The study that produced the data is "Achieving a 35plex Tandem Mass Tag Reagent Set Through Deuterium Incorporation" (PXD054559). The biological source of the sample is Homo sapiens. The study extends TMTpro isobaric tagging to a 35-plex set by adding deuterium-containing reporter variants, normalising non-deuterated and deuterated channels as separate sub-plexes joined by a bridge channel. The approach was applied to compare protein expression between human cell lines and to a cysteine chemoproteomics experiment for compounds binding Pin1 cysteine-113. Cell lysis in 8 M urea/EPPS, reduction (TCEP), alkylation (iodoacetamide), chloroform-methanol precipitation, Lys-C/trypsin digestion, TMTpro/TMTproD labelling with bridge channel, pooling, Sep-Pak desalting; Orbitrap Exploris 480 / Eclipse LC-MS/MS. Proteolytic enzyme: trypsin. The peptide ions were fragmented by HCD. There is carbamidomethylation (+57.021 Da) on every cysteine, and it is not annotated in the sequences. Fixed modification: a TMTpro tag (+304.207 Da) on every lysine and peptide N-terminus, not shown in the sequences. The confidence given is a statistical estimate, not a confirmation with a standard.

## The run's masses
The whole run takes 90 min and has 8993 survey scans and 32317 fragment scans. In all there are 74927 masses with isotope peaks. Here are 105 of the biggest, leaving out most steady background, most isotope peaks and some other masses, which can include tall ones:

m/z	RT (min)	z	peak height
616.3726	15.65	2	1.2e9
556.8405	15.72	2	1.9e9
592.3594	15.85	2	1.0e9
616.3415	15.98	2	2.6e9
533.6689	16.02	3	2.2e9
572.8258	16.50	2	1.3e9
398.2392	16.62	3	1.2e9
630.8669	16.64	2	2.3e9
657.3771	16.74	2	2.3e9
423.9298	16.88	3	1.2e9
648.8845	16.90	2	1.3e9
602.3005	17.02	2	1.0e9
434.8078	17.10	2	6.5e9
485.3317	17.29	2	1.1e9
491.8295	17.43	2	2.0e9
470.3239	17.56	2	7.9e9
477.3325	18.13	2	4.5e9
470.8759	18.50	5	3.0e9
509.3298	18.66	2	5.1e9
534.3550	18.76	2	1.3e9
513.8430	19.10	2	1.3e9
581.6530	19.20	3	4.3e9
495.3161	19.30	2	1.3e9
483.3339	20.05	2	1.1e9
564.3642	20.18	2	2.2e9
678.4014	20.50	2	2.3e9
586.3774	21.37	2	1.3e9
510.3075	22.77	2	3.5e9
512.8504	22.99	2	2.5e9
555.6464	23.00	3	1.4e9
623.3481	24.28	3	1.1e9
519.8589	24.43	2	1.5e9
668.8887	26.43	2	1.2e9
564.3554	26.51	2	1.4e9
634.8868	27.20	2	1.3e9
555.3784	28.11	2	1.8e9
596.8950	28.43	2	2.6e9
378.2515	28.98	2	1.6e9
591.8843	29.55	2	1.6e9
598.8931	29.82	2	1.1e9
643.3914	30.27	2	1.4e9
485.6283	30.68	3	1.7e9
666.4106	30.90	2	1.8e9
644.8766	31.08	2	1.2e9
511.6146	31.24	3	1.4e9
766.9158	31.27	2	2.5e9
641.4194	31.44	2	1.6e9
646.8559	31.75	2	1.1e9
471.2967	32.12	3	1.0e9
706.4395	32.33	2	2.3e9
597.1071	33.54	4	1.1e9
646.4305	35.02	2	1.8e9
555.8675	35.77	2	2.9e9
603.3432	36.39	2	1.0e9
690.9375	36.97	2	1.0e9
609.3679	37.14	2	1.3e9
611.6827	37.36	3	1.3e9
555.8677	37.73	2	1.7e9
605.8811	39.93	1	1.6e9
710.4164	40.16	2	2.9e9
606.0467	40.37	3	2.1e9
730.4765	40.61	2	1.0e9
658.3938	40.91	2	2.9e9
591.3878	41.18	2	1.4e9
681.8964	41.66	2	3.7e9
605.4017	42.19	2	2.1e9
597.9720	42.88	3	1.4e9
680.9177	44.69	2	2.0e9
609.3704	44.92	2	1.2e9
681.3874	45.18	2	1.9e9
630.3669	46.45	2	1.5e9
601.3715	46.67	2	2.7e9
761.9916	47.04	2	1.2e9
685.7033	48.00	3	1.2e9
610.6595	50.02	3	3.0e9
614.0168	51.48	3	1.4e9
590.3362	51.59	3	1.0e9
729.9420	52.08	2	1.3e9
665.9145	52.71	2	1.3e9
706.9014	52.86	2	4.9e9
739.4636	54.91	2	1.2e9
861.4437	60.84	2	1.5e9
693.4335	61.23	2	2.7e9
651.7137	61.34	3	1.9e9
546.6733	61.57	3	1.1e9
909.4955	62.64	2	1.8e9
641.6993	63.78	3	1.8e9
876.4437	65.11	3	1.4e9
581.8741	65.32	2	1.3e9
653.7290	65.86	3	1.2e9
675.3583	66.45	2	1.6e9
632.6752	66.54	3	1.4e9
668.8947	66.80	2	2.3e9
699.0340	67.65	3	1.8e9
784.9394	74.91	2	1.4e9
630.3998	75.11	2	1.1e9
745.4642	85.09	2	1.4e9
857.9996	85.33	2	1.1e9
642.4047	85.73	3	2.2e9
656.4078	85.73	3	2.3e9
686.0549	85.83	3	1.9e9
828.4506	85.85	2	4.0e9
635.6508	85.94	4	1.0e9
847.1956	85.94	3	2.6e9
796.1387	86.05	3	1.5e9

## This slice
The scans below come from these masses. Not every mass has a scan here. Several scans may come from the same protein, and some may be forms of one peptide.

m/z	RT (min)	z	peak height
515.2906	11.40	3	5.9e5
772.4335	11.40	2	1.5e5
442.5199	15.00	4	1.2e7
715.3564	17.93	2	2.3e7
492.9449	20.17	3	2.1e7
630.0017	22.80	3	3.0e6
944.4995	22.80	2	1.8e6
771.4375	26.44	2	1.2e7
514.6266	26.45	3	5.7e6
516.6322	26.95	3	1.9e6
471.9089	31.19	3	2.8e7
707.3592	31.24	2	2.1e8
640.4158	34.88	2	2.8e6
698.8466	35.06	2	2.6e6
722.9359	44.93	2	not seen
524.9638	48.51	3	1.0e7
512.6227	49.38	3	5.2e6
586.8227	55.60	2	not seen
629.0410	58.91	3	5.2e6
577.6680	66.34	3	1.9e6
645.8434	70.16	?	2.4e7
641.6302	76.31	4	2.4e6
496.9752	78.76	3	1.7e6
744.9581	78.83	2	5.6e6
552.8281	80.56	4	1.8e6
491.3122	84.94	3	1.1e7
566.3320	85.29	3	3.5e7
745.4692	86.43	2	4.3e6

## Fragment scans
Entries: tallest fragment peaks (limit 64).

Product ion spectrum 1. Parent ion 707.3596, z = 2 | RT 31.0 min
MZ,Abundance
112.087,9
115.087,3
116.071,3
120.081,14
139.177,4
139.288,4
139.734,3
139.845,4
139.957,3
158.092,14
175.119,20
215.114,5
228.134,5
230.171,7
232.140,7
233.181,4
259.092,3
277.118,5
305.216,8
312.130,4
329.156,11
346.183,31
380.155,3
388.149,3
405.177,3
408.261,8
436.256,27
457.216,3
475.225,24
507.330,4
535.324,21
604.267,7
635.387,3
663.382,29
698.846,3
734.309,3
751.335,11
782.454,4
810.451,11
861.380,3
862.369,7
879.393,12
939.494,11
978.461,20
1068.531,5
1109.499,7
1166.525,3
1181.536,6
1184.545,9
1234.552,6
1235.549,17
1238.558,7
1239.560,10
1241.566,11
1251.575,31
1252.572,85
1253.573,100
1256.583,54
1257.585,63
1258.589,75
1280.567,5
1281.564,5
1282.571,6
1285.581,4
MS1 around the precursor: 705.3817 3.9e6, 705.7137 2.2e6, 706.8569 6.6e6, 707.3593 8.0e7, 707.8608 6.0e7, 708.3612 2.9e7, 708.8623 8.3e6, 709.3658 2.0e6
Candidate: MVQFEENGR
Reliability: 0.99
Other contenders: none
Explained peaks: 112.087 = imm R-NH3; 120.081 = imm F; 158.092 = y1-NH3; 175.119 = y1; 215.114 = y2-NH3; 232.140 = y2; 305.216 = tag ion; 329.156 = y3-NH3; 346.183 = y3; 405.177 = int QFE; 408.261 = a1; 436.256 = b1; 457.216 = y4-H2O; 475.225 = y4; 507.330 = a2; 535.324 = b2; 604.267 = y5; 635.387 = a3; 663.382 = b3; 698.846 = p-NH3++; 734.309 = y6-NH3; 751.335 = y6; 782.454 = a4; 810.451 = b4; 861.380 = y7-H2O; 862.369 = y7-NH3; 879.393 = y7; 939.494 = b5; 978.461 = y8; 1068.531 = b6

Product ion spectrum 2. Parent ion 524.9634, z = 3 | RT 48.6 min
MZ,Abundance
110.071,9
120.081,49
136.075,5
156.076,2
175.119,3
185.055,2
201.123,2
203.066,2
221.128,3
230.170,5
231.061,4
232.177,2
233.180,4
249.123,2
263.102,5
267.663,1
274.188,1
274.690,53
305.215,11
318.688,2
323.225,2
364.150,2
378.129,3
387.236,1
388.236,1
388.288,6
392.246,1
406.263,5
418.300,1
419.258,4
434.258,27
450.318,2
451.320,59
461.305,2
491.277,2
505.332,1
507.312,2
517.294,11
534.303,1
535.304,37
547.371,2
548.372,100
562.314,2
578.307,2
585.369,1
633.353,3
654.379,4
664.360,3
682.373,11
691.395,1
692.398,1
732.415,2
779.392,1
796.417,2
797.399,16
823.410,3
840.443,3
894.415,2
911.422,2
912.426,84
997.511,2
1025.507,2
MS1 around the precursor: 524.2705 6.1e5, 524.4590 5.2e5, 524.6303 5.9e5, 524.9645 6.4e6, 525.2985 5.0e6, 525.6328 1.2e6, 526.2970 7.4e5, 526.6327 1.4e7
Candidate: ETFDDLPK
Reliability: 0.99
Other contenders: none
Explained peaks: 120.081 = imm F; 203.066 = int DD-CO; 221.128 = int TF-CO; 231.061 = int DD; 249.123 = int TF; 263.102 = int FD; 274.690 = y2++; 305.215 = tag ion; 364.150 = int TFD; 378.129 = int FDD; 406.263 = a1; 434.258 = b1; 451.320 = y1; 507.312 = a2; 517.294 = b2-H2O; 535.304 = b2; 548.372 = y2; 654.379 = a3; 664.360 = b3-H2O; 682.373 = b3; 779.392 = b4-H2O; 797.399 = b4; 894.415 = b5-H2O; 912.426 = b5; 997.511 = a6; 1025.507 = b6

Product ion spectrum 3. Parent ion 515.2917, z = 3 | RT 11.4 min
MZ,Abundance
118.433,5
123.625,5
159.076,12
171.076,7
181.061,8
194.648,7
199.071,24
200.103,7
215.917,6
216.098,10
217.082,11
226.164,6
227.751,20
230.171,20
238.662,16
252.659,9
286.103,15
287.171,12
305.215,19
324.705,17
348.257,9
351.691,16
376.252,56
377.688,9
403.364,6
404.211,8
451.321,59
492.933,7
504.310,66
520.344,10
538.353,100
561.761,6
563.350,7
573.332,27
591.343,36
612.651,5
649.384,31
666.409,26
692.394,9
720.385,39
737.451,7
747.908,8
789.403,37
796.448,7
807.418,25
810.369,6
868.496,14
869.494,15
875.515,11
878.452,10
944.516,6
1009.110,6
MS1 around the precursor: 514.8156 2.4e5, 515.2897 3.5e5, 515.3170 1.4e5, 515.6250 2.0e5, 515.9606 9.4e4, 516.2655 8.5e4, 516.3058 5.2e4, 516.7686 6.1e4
Candidate: AQSESAQSK
Reliability: 0.99
Other contenders: none
Explained peaks: 159.076 = int SA; 199.071 = int SE-H2O; 200.103 = int AQ; 216.098 = int QS; 217.082 = int SE; 226.164 = y1++; 305.215 = tag ion; 324.705 = y3-H2O++; 348.257 = a1; 376.252 = b1; 451.321 = y1; 504.310 = b2; 520.344 = y2-H2O; 538.353 = y2; 563.350 = a3; 573.332 = b3-H2O; 591.343 = b3; 649.384 = y3-NH3; 666.409 = y3; 692.394 = a4; 720.385 = b4; 737.451 = y4; 789.403 = b5-H2O; 807.418 = b5; 878.452 = b6

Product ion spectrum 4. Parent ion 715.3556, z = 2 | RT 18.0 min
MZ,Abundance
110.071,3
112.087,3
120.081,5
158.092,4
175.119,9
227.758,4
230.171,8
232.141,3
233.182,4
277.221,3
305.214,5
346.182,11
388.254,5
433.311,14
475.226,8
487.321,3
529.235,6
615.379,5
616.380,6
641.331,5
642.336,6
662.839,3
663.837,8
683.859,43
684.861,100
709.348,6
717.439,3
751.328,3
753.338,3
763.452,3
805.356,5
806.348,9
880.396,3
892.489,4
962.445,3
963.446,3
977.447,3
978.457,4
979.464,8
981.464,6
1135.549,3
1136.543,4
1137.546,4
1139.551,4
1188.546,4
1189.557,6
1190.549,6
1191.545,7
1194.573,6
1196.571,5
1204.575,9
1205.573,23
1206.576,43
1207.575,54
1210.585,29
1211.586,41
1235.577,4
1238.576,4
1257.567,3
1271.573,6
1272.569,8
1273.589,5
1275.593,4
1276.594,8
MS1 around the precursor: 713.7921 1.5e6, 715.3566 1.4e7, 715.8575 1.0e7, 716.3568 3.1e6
Compared with scan 1, this peptide measures about 15.99 Da heavier. Shared peaks include scan 1's y1, y2, y3, y4, y6 and y8.
Candidate: M[Oxidation]VQFEENGR
Reliability: 0.90
Other contenders: none
Explained peaks: 112.087 = imm R-NH3; 120.081 = imm F; 158.092 = y1-NH3; 175.119 = y1; 232.141 = y2; 305.214 = tag ion; 346.182 = y3; 475.226 = y4; 487.321 = b2-CH4SO; 615.379 = b3-CH4SO; 751.328 = y6; 978.457 = y8; 1238.576 = b8-NH3

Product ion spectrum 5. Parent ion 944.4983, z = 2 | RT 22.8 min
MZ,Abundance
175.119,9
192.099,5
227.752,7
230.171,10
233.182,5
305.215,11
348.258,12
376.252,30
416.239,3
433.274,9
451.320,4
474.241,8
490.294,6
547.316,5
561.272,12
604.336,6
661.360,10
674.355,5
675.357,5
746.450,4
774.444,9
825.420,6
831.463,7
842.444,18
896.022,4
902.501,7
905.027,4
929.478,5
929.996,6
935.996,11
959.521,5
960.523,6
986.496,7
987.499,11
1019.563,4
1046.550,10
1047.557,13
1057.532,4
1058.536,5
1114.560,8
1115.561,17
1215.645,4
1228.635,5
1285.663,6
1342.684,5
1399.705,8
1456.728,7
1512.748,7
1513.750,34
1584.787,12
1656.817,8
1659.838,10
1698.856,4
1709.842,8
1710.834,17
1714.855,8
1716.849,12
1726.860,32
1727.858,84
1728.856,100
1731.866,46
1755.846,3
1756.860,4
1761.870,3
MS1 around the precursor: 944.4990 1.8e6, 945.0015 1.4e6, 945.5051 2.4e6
Candidate: AGGGGGLGAGSPALSGGQGR
Reliability: 0.99
Other contenders: none
Explained peaks: 175.119 = y1; 305.215 = tag ion; 348.258 = a1; 376.252 = b1; 433.274 = b2; 474.241 = y5; 490.294 = b3; 547.316 = b4; 561.272 = y6; 604.336 = b5; 661.360 = b6; 674.355 = y7; 746.450 = a7; 774.444 = b7; 825.420 = y9-NH3; 831.463 = b8; 842.444 = y9; 902.501 = b9; 929.478 = y10; 935.996 = p-NH3++; 959.521 = b10; 960.523 = b10 isotope; 986.496 = y11; 1046.550 = b11; 1057.532 = y12; 1058.536 = y12 isotope; 1114.560 = y13; 1512.748 = y19

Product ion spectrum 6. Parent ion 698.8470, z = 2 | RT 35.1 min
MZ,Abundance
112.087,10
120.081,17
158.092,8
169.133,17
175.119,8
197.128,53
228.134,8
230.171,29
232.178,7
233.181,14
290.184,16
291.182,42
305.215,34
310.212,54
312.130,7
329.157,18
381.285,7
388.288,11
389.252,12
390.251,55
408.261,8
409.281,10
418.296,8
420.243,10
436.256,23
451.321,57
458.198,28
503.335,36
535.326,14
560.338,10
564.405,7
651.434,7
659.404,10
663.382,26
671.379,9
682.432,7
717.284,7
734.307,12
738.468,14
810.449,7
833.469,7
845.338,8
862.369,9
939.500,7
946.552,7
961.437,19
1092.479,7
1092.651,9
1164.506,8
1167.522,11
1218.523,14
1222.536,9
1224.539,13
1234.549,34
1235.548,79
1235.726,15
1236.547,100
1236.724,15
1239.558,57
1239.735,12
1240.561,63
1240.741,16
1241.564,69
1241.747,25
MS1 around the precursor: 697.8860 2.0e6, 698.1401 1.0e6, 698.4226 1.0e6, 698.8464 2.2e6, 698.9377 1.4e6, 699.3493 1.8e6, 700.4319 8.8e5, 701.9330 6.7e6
Against scan 1, the neutral mass is about 17.03 Da lighter. Shared peaks include scan 1's b1, b2, b3, b4, b5 and y1. Shifted by that mass: that scan's y3 to 329.157, y4 to 458.198, y6 to 734.307, y7 to 862.369, y8 to 961.437.
Candidate: MVQFEEN[Ammonia-loss]GR
Reliability: 0.75
Other contenders: anything else (confidence 0.25)
Explained peaks: 112.087 = imm R-NH3; 120.081 = imm F; 158.092 = y1-NH3; 175.119 = y1; 305.215 = tag ion; 312.130 = y3-NH3; 329.157 = y3; 408.261 = a1; 436.256 = b1; 458.198 = y4; 535.326 = b2; 663.382 = b3; 717.284 = y6-NH3; 734.307 = y6; 810.449 = b4; 845.338 = y7-NH3; 862.369 = y7; 939.500 = b5; 961.437 = y8

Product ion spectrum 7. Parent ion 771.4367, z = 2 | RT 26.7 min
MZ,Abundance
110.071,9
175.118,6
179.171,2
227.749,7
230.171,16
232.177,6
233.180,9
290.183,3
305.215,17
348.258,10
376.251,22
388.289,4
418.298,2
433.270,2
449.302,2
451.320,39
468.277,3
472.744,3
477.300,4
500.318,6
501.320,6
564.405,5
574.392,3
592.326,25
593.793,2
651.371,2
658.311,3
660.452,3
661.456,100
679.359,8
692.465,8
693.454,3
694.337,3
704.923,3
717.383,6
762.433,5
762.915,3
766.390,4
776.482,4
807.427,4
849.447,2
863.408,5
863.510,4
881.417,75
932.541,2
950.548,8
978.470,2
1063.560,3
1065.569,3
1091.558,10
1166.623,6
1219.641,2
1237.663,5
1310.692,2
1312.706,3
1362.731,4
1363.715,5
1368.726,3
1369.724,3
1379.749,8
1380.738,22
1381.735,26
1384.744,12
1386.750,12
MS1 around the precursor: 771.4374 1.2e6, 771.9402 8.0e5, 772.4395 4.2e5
Candidate: ATDSSDPLK
Reliability: 0.99
Other contenders: none
Explained peaks: 305.215 = tag ion; 348.258 = a1; 376.251 = b1; 449.302 = a2; 451.320 = y1; 477.300 = b2; 564.405 = y2; 592.326 = b3; 661.456 = y3; 679.359 = b4; 762.433 = p-H2O++; 766.390 = b5; 776.482 = y4; 863.408 = b6-H2O; 863.510 = y5; 881.417 = b6; 932.541 = y6-H2O; 950.548 = y6; 978.470 = b7; 1063.560 = a8; 1065.569 = y7; 1091.558 = b8; 1166.623 = y8

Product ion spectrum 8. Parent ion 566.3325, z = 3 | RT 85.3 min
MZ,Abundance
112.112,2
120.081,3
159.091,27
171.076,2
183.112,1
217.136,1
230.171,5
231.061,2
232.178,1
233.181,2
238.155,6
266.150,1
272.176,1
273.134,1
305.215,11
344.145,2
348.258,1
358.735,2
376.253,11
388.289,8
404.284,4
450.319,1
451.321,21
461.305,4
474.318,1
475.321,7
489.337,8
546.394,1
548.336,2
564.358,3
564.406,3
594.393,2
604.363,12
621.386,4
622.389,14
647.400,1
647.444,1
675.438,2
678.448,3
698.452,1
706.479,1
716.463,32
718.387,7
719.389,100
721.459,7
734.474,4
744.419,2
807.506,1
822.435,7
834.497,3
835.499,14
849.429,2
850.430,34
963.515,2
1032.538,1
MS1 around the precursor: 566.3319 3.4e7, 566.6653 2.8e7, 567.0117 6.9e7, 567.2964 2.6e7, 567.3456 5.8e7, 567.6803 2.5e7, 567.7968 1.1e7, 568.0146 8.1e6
Candidate: ALDDMIST[Dehydrated]LK
Reliability: 0.75
Other contenders: ALDDMIS[Dehydrated]TLK (confidence 0.15)
Localization is not certain.
Explained peaks for the first candidate: 171.076 = int ST[Dehydrated]; 231.061 = int DD; 305.215 = tag ion; 344.145 = int LDD; 348.258 = a1; 358.735 = y4-H2O++; 376.253 = b1; 451.321 = y1; 489.337 = b2; 546.394 = y2-H2O; 564.406 = y2; 604.363 = b3; 647.444 = y3; 716.463 = y4-H2O; 719.389 = b4; 734.474 = y4; 822.435 = a5; 850.430 = b5; 963.515 = b6; 1032.538 = b7-H2O

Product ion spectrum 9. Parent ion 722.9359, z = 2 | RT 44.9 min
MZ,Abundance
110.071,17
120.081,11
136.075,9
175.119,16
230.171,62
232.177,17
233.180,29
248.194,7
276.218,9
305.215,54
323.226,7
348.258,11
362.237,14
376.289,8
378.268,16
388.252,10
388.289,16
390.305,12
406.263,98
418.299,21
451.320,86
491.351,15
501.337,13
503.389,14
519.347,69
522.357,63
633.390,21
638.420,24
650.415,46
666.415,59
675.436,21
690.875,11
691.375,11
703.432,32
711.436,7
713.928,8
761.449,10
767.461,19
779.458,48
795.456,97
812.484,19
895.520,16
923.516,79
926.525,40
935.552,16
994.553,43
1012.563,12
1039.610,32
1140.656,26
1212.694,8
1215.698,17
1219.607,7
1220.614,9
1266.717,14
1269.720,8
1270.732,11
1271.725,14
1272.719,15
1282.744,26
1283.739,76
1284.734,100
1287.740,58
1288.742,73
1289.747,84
Candidate: TLFEQAK
Reliability: 0.99
Other contenders: none
Explained peaks: 120.081 = imm F; 305.215 = tag ion; 378.268 = a1; 406.263 = b1; 451.320 = y1; 491.351 = a2; 501.337 = b2-H2O; 519.347 = b2; 522.357 = y2; 633.390 = y3-NH3; 638.420 = a3; 650.415 = y3; 666.415 = b3; 713.928 = p-H2O++; 761.449 = y4-H2O; 767.461 = a4; 779.458 = y4; 795.456 = b4; 895.520 = a5; 923.516 = b5; 926.525 = y5; 994.553 = b6; 1039.610 = y6

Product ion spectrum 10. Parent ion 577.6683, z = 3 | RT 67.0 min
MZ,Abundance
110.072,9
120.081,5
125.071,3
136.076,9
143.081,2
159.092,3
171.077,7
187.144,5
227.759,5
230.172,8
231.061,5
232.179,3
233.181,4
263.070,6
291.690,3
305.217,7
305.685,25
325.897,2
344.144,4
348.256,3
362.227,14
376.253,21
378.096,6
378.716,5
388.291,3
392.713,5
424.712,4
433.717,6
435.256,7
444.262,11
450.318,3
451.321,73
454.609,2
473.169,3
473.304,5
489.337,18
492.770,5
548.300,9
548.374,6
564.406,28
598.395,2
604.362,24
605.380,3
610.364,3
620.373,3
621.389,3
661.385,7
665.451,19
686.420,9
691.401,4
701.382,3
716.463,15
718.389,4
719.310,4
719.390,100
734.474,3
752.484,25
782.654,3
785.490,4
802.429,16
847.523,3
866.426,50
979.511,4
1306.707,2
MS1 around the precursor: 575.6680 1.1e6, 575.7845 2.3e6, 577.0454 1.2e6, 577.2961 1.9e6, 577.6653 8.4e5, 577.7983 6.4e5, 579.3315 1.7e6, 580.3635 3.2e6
Candidate: ALDDM[Oxidation]ISTLK
Reliability: 0.99
Other contenders: none
Explained peaks: 231.061 = int DD; 263.070 = int DM[Oxidation]; 305.217 = tag ion; 344.144 = int LDD; 348.256 = a1; 376.253 = b1; 378.096 = int DDM[Oxidation]; 451.321 = y1; 489.337 = b2; 564.406 = y2; 604.362 = b3; 665.451 = y3; 691.401 = a4; 701.382 = b4-H2O; 719.390 = b4; 734.474 = y4-H2O; 752.484 = y4; 802.429 = b5-CH4SO; 866.426 = b5; 979.511 = b6

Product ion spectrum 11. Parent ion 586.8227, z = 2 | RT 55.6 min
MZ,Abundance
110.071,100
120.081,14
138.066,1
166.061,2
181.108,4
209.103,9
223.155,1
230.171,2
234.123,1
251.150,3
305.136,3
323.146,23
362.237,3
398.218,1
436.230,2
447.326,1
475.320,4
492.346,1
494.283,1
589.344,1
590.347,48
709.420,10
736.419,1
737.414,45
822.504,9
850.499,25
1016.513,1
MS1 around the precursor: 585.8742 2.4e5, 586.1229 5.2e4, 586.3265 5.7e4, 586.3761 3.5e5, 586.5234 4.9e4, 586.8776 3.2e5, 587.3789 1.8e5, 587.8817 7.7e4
Candidate: GLDAAHER
Reliability: 0.65
Other contenders: anything else (confidence 0.35)
Explained peaks: 110.071 = imm H; 181.108 = int AH-CO; 209.103 = int AH; 362.237 = b1; 447.326 = a2; 475.320 = b2; 590.347 = b3

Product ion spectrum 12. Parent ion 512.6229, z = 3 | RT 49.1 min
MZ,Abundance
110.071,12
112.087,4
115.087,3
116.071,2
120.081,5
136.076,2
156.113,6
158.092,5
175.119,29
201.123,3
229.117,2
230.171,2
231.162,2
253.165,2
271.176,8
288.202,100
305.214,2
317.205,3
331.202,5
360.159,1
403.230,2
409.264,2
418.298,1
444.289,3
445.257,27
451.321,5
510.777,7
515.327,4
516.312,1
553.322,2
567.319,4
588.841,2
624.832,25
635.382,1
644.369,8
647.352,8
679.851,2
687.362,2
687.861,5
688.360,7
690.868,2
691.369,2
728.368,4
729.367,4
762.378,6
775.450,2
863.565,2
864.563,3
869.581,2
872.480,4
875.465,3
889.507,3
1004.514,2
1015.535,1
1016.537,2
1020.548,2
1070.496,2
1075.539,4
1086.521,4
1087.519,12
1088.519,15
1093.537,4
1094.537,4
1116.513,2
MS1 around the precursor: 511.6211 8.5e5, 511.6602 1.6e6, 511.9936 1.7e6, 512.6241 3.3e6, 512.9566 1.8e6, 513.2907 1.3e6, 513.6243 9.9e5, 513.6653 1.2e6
Candidate: RAEIDMLDIR
Reliability: 0.99
Other contenders: none
Explained peaks: 112.087 = imm R-NH3; 158.092 = y1-NH3; 175.119 = y1; 201.123 = int ID-CO; 229.117 = int ID; 231.162 = b1++; 271.176 = y2-NH3; 288.202 = y2; 305.214 = tag ion; 331.202 = b3++; 360.159 = int IDM; 403.230 = y3; 445.257 = b5++; 510.777 = b6++; 515.327 = b2-NH3; 516.312 = y4; 567.319 = b7++; 624.832 = b8++; 644.369 = b3-NH3; 647.352 = y5; 762.378 = y6; 872.480 = b5-NH3; 875.465 = y7; 889.507 = b5; 1004.514 = y8; 1020.548 = b6; 1075.539 = y9

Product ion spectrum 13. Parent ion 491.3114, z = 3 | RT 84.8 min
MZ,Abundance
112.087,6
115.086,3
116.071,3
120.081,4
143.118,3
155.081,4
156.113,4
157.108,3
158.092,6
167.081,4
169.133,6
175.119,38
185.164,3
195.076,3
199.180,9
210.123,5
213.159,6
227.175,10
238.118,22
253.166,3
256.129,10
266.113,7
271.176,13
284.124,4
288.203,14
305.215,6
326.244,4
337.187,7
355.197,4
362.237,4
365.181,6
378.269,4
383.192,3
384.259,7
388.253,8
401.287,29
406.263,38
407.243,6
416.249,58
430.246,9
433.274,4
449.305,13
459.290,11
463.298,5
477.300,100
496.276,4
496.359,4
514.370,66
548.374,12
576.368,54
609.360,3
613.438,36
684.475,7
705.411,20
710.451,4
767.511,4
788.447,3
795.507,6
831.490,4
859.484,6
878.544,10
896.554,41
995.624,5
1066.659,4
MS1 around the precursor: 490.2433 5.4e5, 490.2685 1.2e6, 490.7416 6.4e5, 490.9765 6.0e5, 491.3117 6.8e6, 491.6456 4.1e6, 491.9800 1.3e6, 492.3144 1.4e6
Candidate: TAVET[Dehydrated]AVLLLR
Reliability: 0.90
Other contenders: none
Explained peaks: 112.087 = imm R-NH3; 155.081 = int T[Dehydrated]A; 157.108 = y1-H2O; 158.092 = y1-NH3; 175.119 = y1; 185.164 = int VL-CO; 199.180 = int LL-CO; 213.159 = int VL; 227.175 = int LL; 266.113 = int ET[Dehydrated]A-H2O; 271.176 = y2-NH3; 284.124 = int ET[Dehydrated]A; 288.203 = y2; 305.215 = tag ion; 326.244 = int VLL; 378.269 = a1; 383.192 = int AVET[Dehydrated]; 384.259 = y7++; 401.287 = y3; 406.263 = b1; 449.305 = a2; 459.290 = b2-H2O; 477.300 = b2; 496.359 = y4-H2O; 514.370 = y4; 548.374 = a3; 576.368 = b3; 613.438 = y5; 684.475 = y6; 705.411 = b4; 767.511 = y7; 788.447 = b5; 831.490 = a6; 859.484 = b6; 878.544 = y8-H2O; 896.554 = y8; 995.624 = y9; 1066.659 = y10

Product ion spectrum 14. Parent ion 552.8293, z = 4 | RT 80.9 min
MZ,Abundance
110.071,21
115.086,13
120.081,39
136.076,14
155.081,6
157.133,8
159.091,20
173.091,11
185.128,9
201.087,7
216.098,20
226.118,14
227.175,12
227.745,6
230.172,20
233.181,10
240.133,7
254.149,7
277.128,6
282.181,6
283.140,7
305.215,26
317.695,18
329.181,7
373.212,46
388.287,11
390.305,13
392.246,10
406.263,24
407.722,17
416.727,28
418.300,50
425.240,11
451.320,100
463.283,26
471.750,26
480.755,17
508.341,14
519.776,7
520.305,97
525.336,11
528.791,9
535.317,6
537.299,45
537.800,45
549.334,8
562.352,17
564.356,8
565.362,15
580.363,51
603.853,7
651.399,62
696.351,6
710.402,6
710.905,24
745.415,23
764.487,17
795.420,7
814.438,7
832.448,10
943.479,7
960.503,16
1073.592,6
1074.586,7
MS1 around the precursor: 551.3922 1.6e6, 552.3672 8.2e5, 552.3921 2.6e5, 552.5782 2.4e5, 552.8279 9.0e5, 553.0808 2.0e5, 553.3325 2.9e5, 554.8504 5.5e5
Candidate: SAGPQSQLLASVIAEK isolated at M+1
Reliability: 0.99
Other contenders: none
Explained peaks: 226.118 = int AGP; 283.140 = int GPQ; 305.215 = tag ion; 329.181 = int SQL; 392.246 = b1; 451.320 = y1; 463.283 = b2; 520.305 = b3; 562.352 = y2-H2O; 580.363 = y2; 651.399 = y3; 745.415 = b5; 764.487 = y4; 814.438 = b6-H2O; 832.448 = b6; 943.479 = b7-NH3; 960.503 = b7; 1073.592 = b8; 1074.586 = b8 isotope

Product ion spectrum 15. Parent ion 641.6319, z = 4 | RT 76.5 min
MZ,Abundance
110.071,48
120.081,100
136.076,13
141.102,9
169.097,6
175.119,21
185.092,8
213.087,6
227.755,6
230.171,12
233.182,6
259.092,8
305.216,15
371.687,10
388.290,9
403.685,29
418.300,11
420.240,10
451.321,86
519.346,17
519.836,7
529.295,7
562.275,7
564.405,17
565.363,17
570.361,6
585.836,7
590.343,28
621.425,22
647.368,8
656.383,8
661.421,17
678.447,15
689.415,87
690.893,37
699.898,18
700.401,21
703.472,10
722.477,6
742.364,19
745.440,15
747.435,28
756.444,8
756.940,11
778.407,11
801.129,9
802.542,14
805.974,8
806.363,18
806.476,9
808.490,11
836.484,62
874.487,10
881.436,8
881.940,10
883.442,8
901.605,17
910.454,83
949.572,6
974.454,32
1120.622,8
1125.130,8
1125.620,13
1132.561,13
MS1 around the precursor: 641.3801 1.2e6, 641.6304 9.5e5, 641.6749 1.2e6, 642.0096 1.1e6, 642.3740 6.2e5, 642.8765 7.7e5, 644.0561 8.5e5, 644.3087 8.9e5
Candidate: ATLIVVHTDGSIVETTGLK isolated at M+1
Reliability: 0.99
Other contenders: none
Explained peaks: 110.071 = imm H; 305.216 = tag ion; 451.321 = y1; 519.836 = b7++; 564.405 = y2; 570.361 = b8++; 621.425 = y3; 656.383 = b10++; 690.893 = b11-H2O++; 699.898 = b11++; 700.401 = b11++ isotope; 703.472 = b4; 722.477 = y4; 747.435 = b12-H2O++; 756.444 = b12++; 756.940 = b12++ isotope; 802.542 = b5; 805.974 = b13++; 806.476 = b13++ isotope; 901.605 = b6

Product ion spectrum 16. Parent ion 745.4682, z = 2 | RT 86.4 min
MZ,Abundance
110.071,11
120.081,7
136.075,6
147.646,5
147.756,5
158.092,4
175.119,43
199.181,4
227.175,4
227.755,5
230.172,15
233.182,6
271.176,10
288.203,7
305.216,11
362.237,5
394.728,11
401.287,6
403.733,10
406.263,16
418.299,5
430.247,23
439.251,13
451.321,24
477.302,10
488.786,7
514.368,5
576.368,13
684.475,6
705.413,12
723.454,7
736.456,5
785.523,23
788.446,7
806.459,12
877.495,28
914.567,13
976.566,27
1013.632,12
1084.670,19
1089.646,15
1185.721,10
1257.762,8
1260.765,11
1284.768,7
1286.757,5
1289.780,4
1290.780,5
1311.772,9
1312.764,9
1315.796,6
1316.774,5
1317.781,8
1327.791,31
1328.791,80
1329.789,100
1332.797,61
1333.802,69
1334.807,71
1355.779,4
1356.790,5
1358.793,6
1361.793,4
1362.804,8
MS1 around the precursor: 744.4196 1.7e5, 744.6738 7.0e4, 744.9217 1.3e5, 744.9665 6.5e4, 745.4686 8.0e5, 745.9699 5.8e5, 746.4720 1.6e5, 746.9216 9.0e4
Compared with scan 13, the neutral mass is about 18.01 Da heavier. The peaks in common include scan 13's b2, b3, b4, y1, y2, y3, y4 and y6. Moved by the same mass: that scan's b5 to 806.459, b6 to 877.495, y7 to 785.523, y8 to 914.567, y9 to 1013.632.
Candidate: TAVETAVLLLR
Reliability: 0.99
Other contenders: none
Explained peaks: 158.092 = y1-NH3; 175.119 = y1; 271.176 = y2-NH3; 288.203 = y2; 305.216 = tag ion; 401.287 = y3; 406.263 = b1; 477.302 = b2; 514.368 = y4; 576.368 = b3; 684.475 = y6; 705.413 = b4; 736.456 = p-H2O++; 785.523 = y7; 788.446 = b5-H2O; 806.459 = b5; 877.495 = b6; 914.567 = y8; 976.566 = b7; 1013.632 = y9; 1084.670 = y10; 1089.646 = b8

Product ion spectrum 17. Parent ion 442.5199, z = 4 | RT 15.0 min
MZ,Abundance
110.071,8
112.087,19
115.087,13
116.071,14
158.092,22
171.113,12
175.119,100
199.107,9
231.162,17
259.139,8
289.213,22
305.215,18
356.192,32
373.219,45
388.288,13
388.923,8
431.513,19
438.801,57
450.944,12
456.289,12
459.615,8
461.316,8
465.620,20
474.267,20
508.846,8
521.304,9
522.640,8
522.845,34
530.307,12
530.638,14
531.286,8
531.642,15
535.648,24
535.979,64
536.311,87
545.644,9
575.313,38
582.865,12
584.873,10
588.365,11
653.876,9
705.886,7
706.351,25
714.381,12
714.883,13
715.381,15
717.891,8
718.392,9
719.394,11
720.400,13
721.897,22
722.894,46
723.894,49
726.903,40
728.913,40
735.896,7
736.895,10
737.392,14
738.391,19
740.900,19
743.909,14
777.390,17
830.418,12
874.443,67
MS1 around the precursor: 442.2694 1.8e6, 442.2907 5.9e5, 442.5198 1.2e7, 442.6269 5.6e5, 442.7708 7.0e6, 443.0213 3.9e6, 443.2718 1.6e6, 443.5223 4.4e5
Candidate: RKPAMTTPTR
Reliability: 0.99
Other contenders: none
Explained peaks: 112.087 = imm R-NH3; 158.092 = y1-NH3; 175.119 = y1; 231.162 = b1++; 259.139 = y2-NH3; 305.215 = tag ion; 356.192 = y3-NH3; 373.219 = y3; 438.801 = b2-NH3++; 461.316 = b1; 465.620 = b7+++; 474.267 = y4; 522.845 = b4-NH3++; 575.313 = y5; 588.365 = b5-NH3++; 653.876 = y9++; 706.351 = y6; 777.390 = y7; 874.443 = y8

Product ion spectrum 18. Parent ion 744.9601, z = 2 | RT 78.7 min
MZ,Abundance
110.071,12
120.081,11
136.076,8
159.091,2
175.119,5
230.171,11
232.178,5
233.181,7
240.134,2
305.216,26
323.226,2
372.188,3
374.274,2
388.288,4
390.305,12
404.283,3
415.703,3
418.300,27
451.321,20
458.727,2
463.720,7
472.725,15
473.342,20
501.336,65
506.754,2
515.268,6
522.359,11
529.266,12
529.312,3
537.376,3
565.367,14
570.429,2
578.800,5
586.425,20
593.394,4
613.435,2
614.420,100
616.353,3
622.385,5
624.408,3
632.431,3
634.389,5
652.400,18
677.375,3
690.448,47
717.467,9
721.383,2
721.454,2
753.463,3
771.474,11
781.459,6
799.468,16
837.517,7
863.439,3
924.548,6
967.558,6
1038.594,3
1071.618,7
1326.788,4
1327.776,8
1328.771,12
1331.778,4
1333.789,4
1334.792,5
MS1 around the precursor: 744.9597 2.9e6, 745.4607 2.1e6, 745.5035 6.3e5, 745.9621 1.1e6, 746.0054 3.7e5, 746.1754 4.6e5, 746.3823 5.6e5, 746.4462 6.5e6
Candidate: LFSFPAAK
Reliability: 0.99
Other contenders: none
Explained peaks: 120.081 = imm F; 240.134 = int PAA; 305.216 = tag ion; 390.305 = a1; 418.300 = b1; 451.321 = y1; 522.359 = y2; 537.376 = a2; 565.367 = b2; 593.394 = y3; 624.408 = a3; 634.389 = b3-H2O; 652.400 = b3; 690.448 = y4; 771.474 = a4; 781.459 = b4-H2O; 799.468 = b4; 837.517 = y5; 924.548 = y6; 967.558 = b6; 1038.594 = b7; 1071.618 = y7

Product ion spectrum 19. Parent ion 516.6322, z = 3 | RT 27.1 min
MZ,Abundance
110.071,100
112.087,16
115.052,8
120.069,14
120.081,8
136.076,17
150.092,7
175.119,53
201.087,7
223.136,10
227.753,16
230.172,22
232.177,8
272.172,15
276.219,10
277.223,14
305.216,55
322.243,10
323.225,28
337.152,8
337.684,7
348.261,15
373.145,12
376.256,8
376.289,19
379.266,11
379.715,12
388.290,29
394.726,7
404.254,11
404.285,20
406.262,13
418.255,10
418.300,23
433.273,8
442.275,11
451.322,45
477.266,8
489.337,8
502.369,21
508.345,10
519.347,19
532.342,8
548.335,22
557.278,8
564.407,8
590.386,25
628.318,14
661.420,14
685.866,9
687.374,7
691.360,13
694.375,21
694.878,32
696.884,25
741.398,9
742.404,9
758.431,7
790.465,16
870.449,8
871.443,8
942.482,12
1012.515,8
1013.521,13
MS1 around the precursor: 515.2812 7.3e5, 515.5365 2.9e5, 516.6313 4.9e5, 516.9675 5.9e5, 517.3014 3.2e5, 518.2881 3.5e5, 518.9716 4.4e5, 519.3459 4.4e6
Candidate: TIAAELAENRR
Reliability: 0.99
Other contenders: none
Explained peaks: 112.087 = imm R-NH3; 175.119 = y1; 223.136 = y3++; 305.216 = tag ion; 379.715 = y6++; 406.262 = b1; 519.347 = b2; 557.278 = y4-NH3; 590.386 = b3; 628.318 = y5-NH3; 661.420 = b4; 741.398 = y6-NH3; 758.431 = y6; 790.465 = b5; 870.449 = y7-NH3; 1012.515 = y9-NH3

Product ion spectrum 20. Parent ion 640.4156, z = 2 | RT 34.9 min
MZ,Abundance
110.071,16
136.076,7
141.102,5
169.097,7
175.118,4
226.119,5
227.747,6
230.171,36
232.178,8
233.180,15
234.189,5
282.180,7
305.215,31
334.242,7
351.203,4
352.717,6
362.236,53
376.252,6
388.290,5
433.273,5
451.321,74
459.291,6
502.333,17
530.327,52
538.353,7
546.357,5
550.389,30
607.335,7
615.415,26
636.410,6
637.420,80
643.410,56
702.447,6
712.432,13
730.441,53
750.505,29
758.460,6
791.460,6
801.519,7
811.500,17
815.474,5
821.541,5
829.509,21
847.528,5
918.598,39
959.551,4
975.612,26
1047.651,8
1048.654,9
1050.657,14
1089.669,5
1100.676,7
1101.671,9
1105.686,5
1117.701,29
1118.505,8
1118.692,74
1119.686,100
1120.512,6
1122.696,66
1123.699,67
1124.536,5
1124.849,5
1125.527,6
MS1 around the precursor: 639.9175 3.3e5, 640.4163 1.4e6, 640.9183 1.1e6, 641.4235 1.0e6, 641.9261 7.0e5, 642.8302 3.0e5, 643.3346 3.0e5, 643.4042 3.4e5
Candidate: no reliable match

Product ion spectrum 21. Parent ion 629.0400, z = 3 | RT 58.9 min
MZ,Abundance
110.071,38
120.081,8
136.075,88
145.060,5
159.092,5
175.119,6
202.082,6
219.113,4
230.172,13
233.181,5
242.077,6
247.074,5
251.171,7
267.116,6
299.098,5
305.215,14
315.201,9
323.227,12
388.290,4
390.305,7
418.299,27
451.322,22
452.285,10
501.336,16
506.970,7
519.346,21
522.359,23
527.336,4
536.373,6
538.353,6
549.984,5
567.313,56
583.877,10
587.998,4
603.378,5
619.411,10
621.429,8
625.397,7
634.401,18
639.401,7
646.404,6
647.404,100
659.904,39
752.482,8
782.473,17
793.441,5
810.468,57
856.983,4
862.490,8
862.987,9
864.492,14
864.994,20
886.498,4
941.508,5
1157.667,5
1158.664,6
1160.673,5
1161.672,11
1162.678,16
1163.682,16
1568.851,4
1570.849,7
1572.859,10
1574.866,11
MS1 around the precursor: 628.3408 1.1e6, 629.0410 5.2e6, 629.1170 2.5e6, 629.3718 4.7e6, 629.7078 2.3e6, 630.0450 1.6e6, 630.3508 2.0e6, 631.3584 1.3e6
Candidate: FDPVRVDITSK
Reliability: 0.99
Other contenders: none
Explained peaks: 120.081 = imm F; 305.215 = tag ion; 451.322 = y1; 452.285 = b1; 538.353 = y2; 567.313 = b2; 639.401 = y3; 659.904 = y9++; 752.482 = y4

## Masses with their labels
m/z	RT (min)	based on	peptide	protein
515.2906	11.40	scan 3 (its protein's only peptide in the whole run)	AQSESAQSK	HLA-DRB5 (or a close relative) (rests on one peptide)
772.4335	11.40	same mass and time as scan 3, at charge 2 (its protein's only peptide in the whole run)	AQSESAQSK	HLA-DRB5 (or a close relative) (rests on one peptide)
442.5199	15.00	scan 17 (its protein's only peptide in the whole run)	RKPAMTTPTR	SCAF11 (rests on one peptide)
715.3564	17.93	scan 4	M[Oxidation]VQFEENGR	CCT3
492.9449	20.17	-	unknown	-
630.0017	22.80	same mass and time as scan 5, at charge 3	AGGGGGLGAGSPALSGGQGR	RAB12
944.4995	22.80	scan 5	AGGGGGLGAGSPALSGGQGR	RAB12
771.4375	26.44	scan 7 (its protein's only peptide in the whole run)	ATDSSDPLK	TRNT1 (rests on one peptide)
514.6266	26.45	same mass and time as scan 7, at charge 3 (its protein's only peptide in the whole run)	ATDSSDPLK	TRNT1 (rests on one peptide)
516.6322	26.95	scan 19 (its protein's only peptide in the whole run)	TIAAELAENRR	MSANTD7 (rests on one peptide)
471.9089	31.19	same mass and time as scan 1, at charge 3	MVQFEENGR	CCT3
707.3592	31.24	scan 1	MVQFEENGR	CCT3
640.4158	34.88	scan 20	unknown	-
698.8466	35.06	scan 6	MVQFEEN[Ammonia-loss]GR (uncertain)	CCT3, if the peptide is right
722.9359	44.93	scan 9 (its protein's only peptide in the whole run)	TLFEQAK	DEAF1 (rests on one peptide)
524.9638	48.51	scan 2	ETFDDLPK	RAB12
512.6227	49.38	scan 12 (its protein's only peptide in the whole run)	RAEIDMLDIR	ANXA4 (rests on one peptide)
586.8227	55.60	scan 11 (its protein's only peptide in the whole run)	GLDAAHER (uncertain)	SYNM, if the peptide is right (rests on one peptide)
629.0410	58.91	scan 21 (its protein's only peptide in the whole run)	FDPVRVDITSK	EMC7 (rests on one peptide)
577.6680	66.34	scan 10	ALDDM[Oxidation]ISTLK	CCT3
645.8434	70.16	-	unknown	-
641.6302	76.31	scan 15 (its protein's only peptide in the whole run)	ATLIVVHTDGSIVETTGLK isolated at M+1	DEAF1 (rests on one peptide)
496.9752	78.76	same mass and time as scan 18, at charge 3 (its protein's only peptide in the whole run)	LFSFPAAK	INF2 (rests on one peptide)
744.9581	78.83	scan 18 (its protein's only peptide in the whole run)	LFSFPAAK	INF2 (rests on one peptide)
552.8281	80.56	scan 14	SAGPQSQLLASVIAEK isolated at M+1	ADD2
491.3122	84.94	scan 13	TAVET[Dehydrated]AVLLLR	CCT3
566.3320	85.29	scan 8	ALDDMIST[Dehydrated]LK (site uncertain)	CCT3
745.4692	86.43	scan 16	TAVETAVLLLR	CCT3

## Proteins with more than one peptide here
- Scans 1, 4, 8, 10, 13 and 16: 3 peptides of T-complex protein 1 subunit gamma (CCT3, P49368). These scans cover residues 129-138, 182-190 and 508-518 of its 545 residues. Scan 6 may belong here too.
- Scans 2 and 5: 2 peptides of Ras-related protein Rab-12 (RAB12, Q6IQ22). These scans cover residues 11-30 and 128-135 of its 244 residues.
- Scans 9 and 15: 2 peptides of Deformed epidermal autoregulatory factor 1 homolog (DEAF1, O75398). These scans cover residues 146-164 and 472-478 of its 565 residues.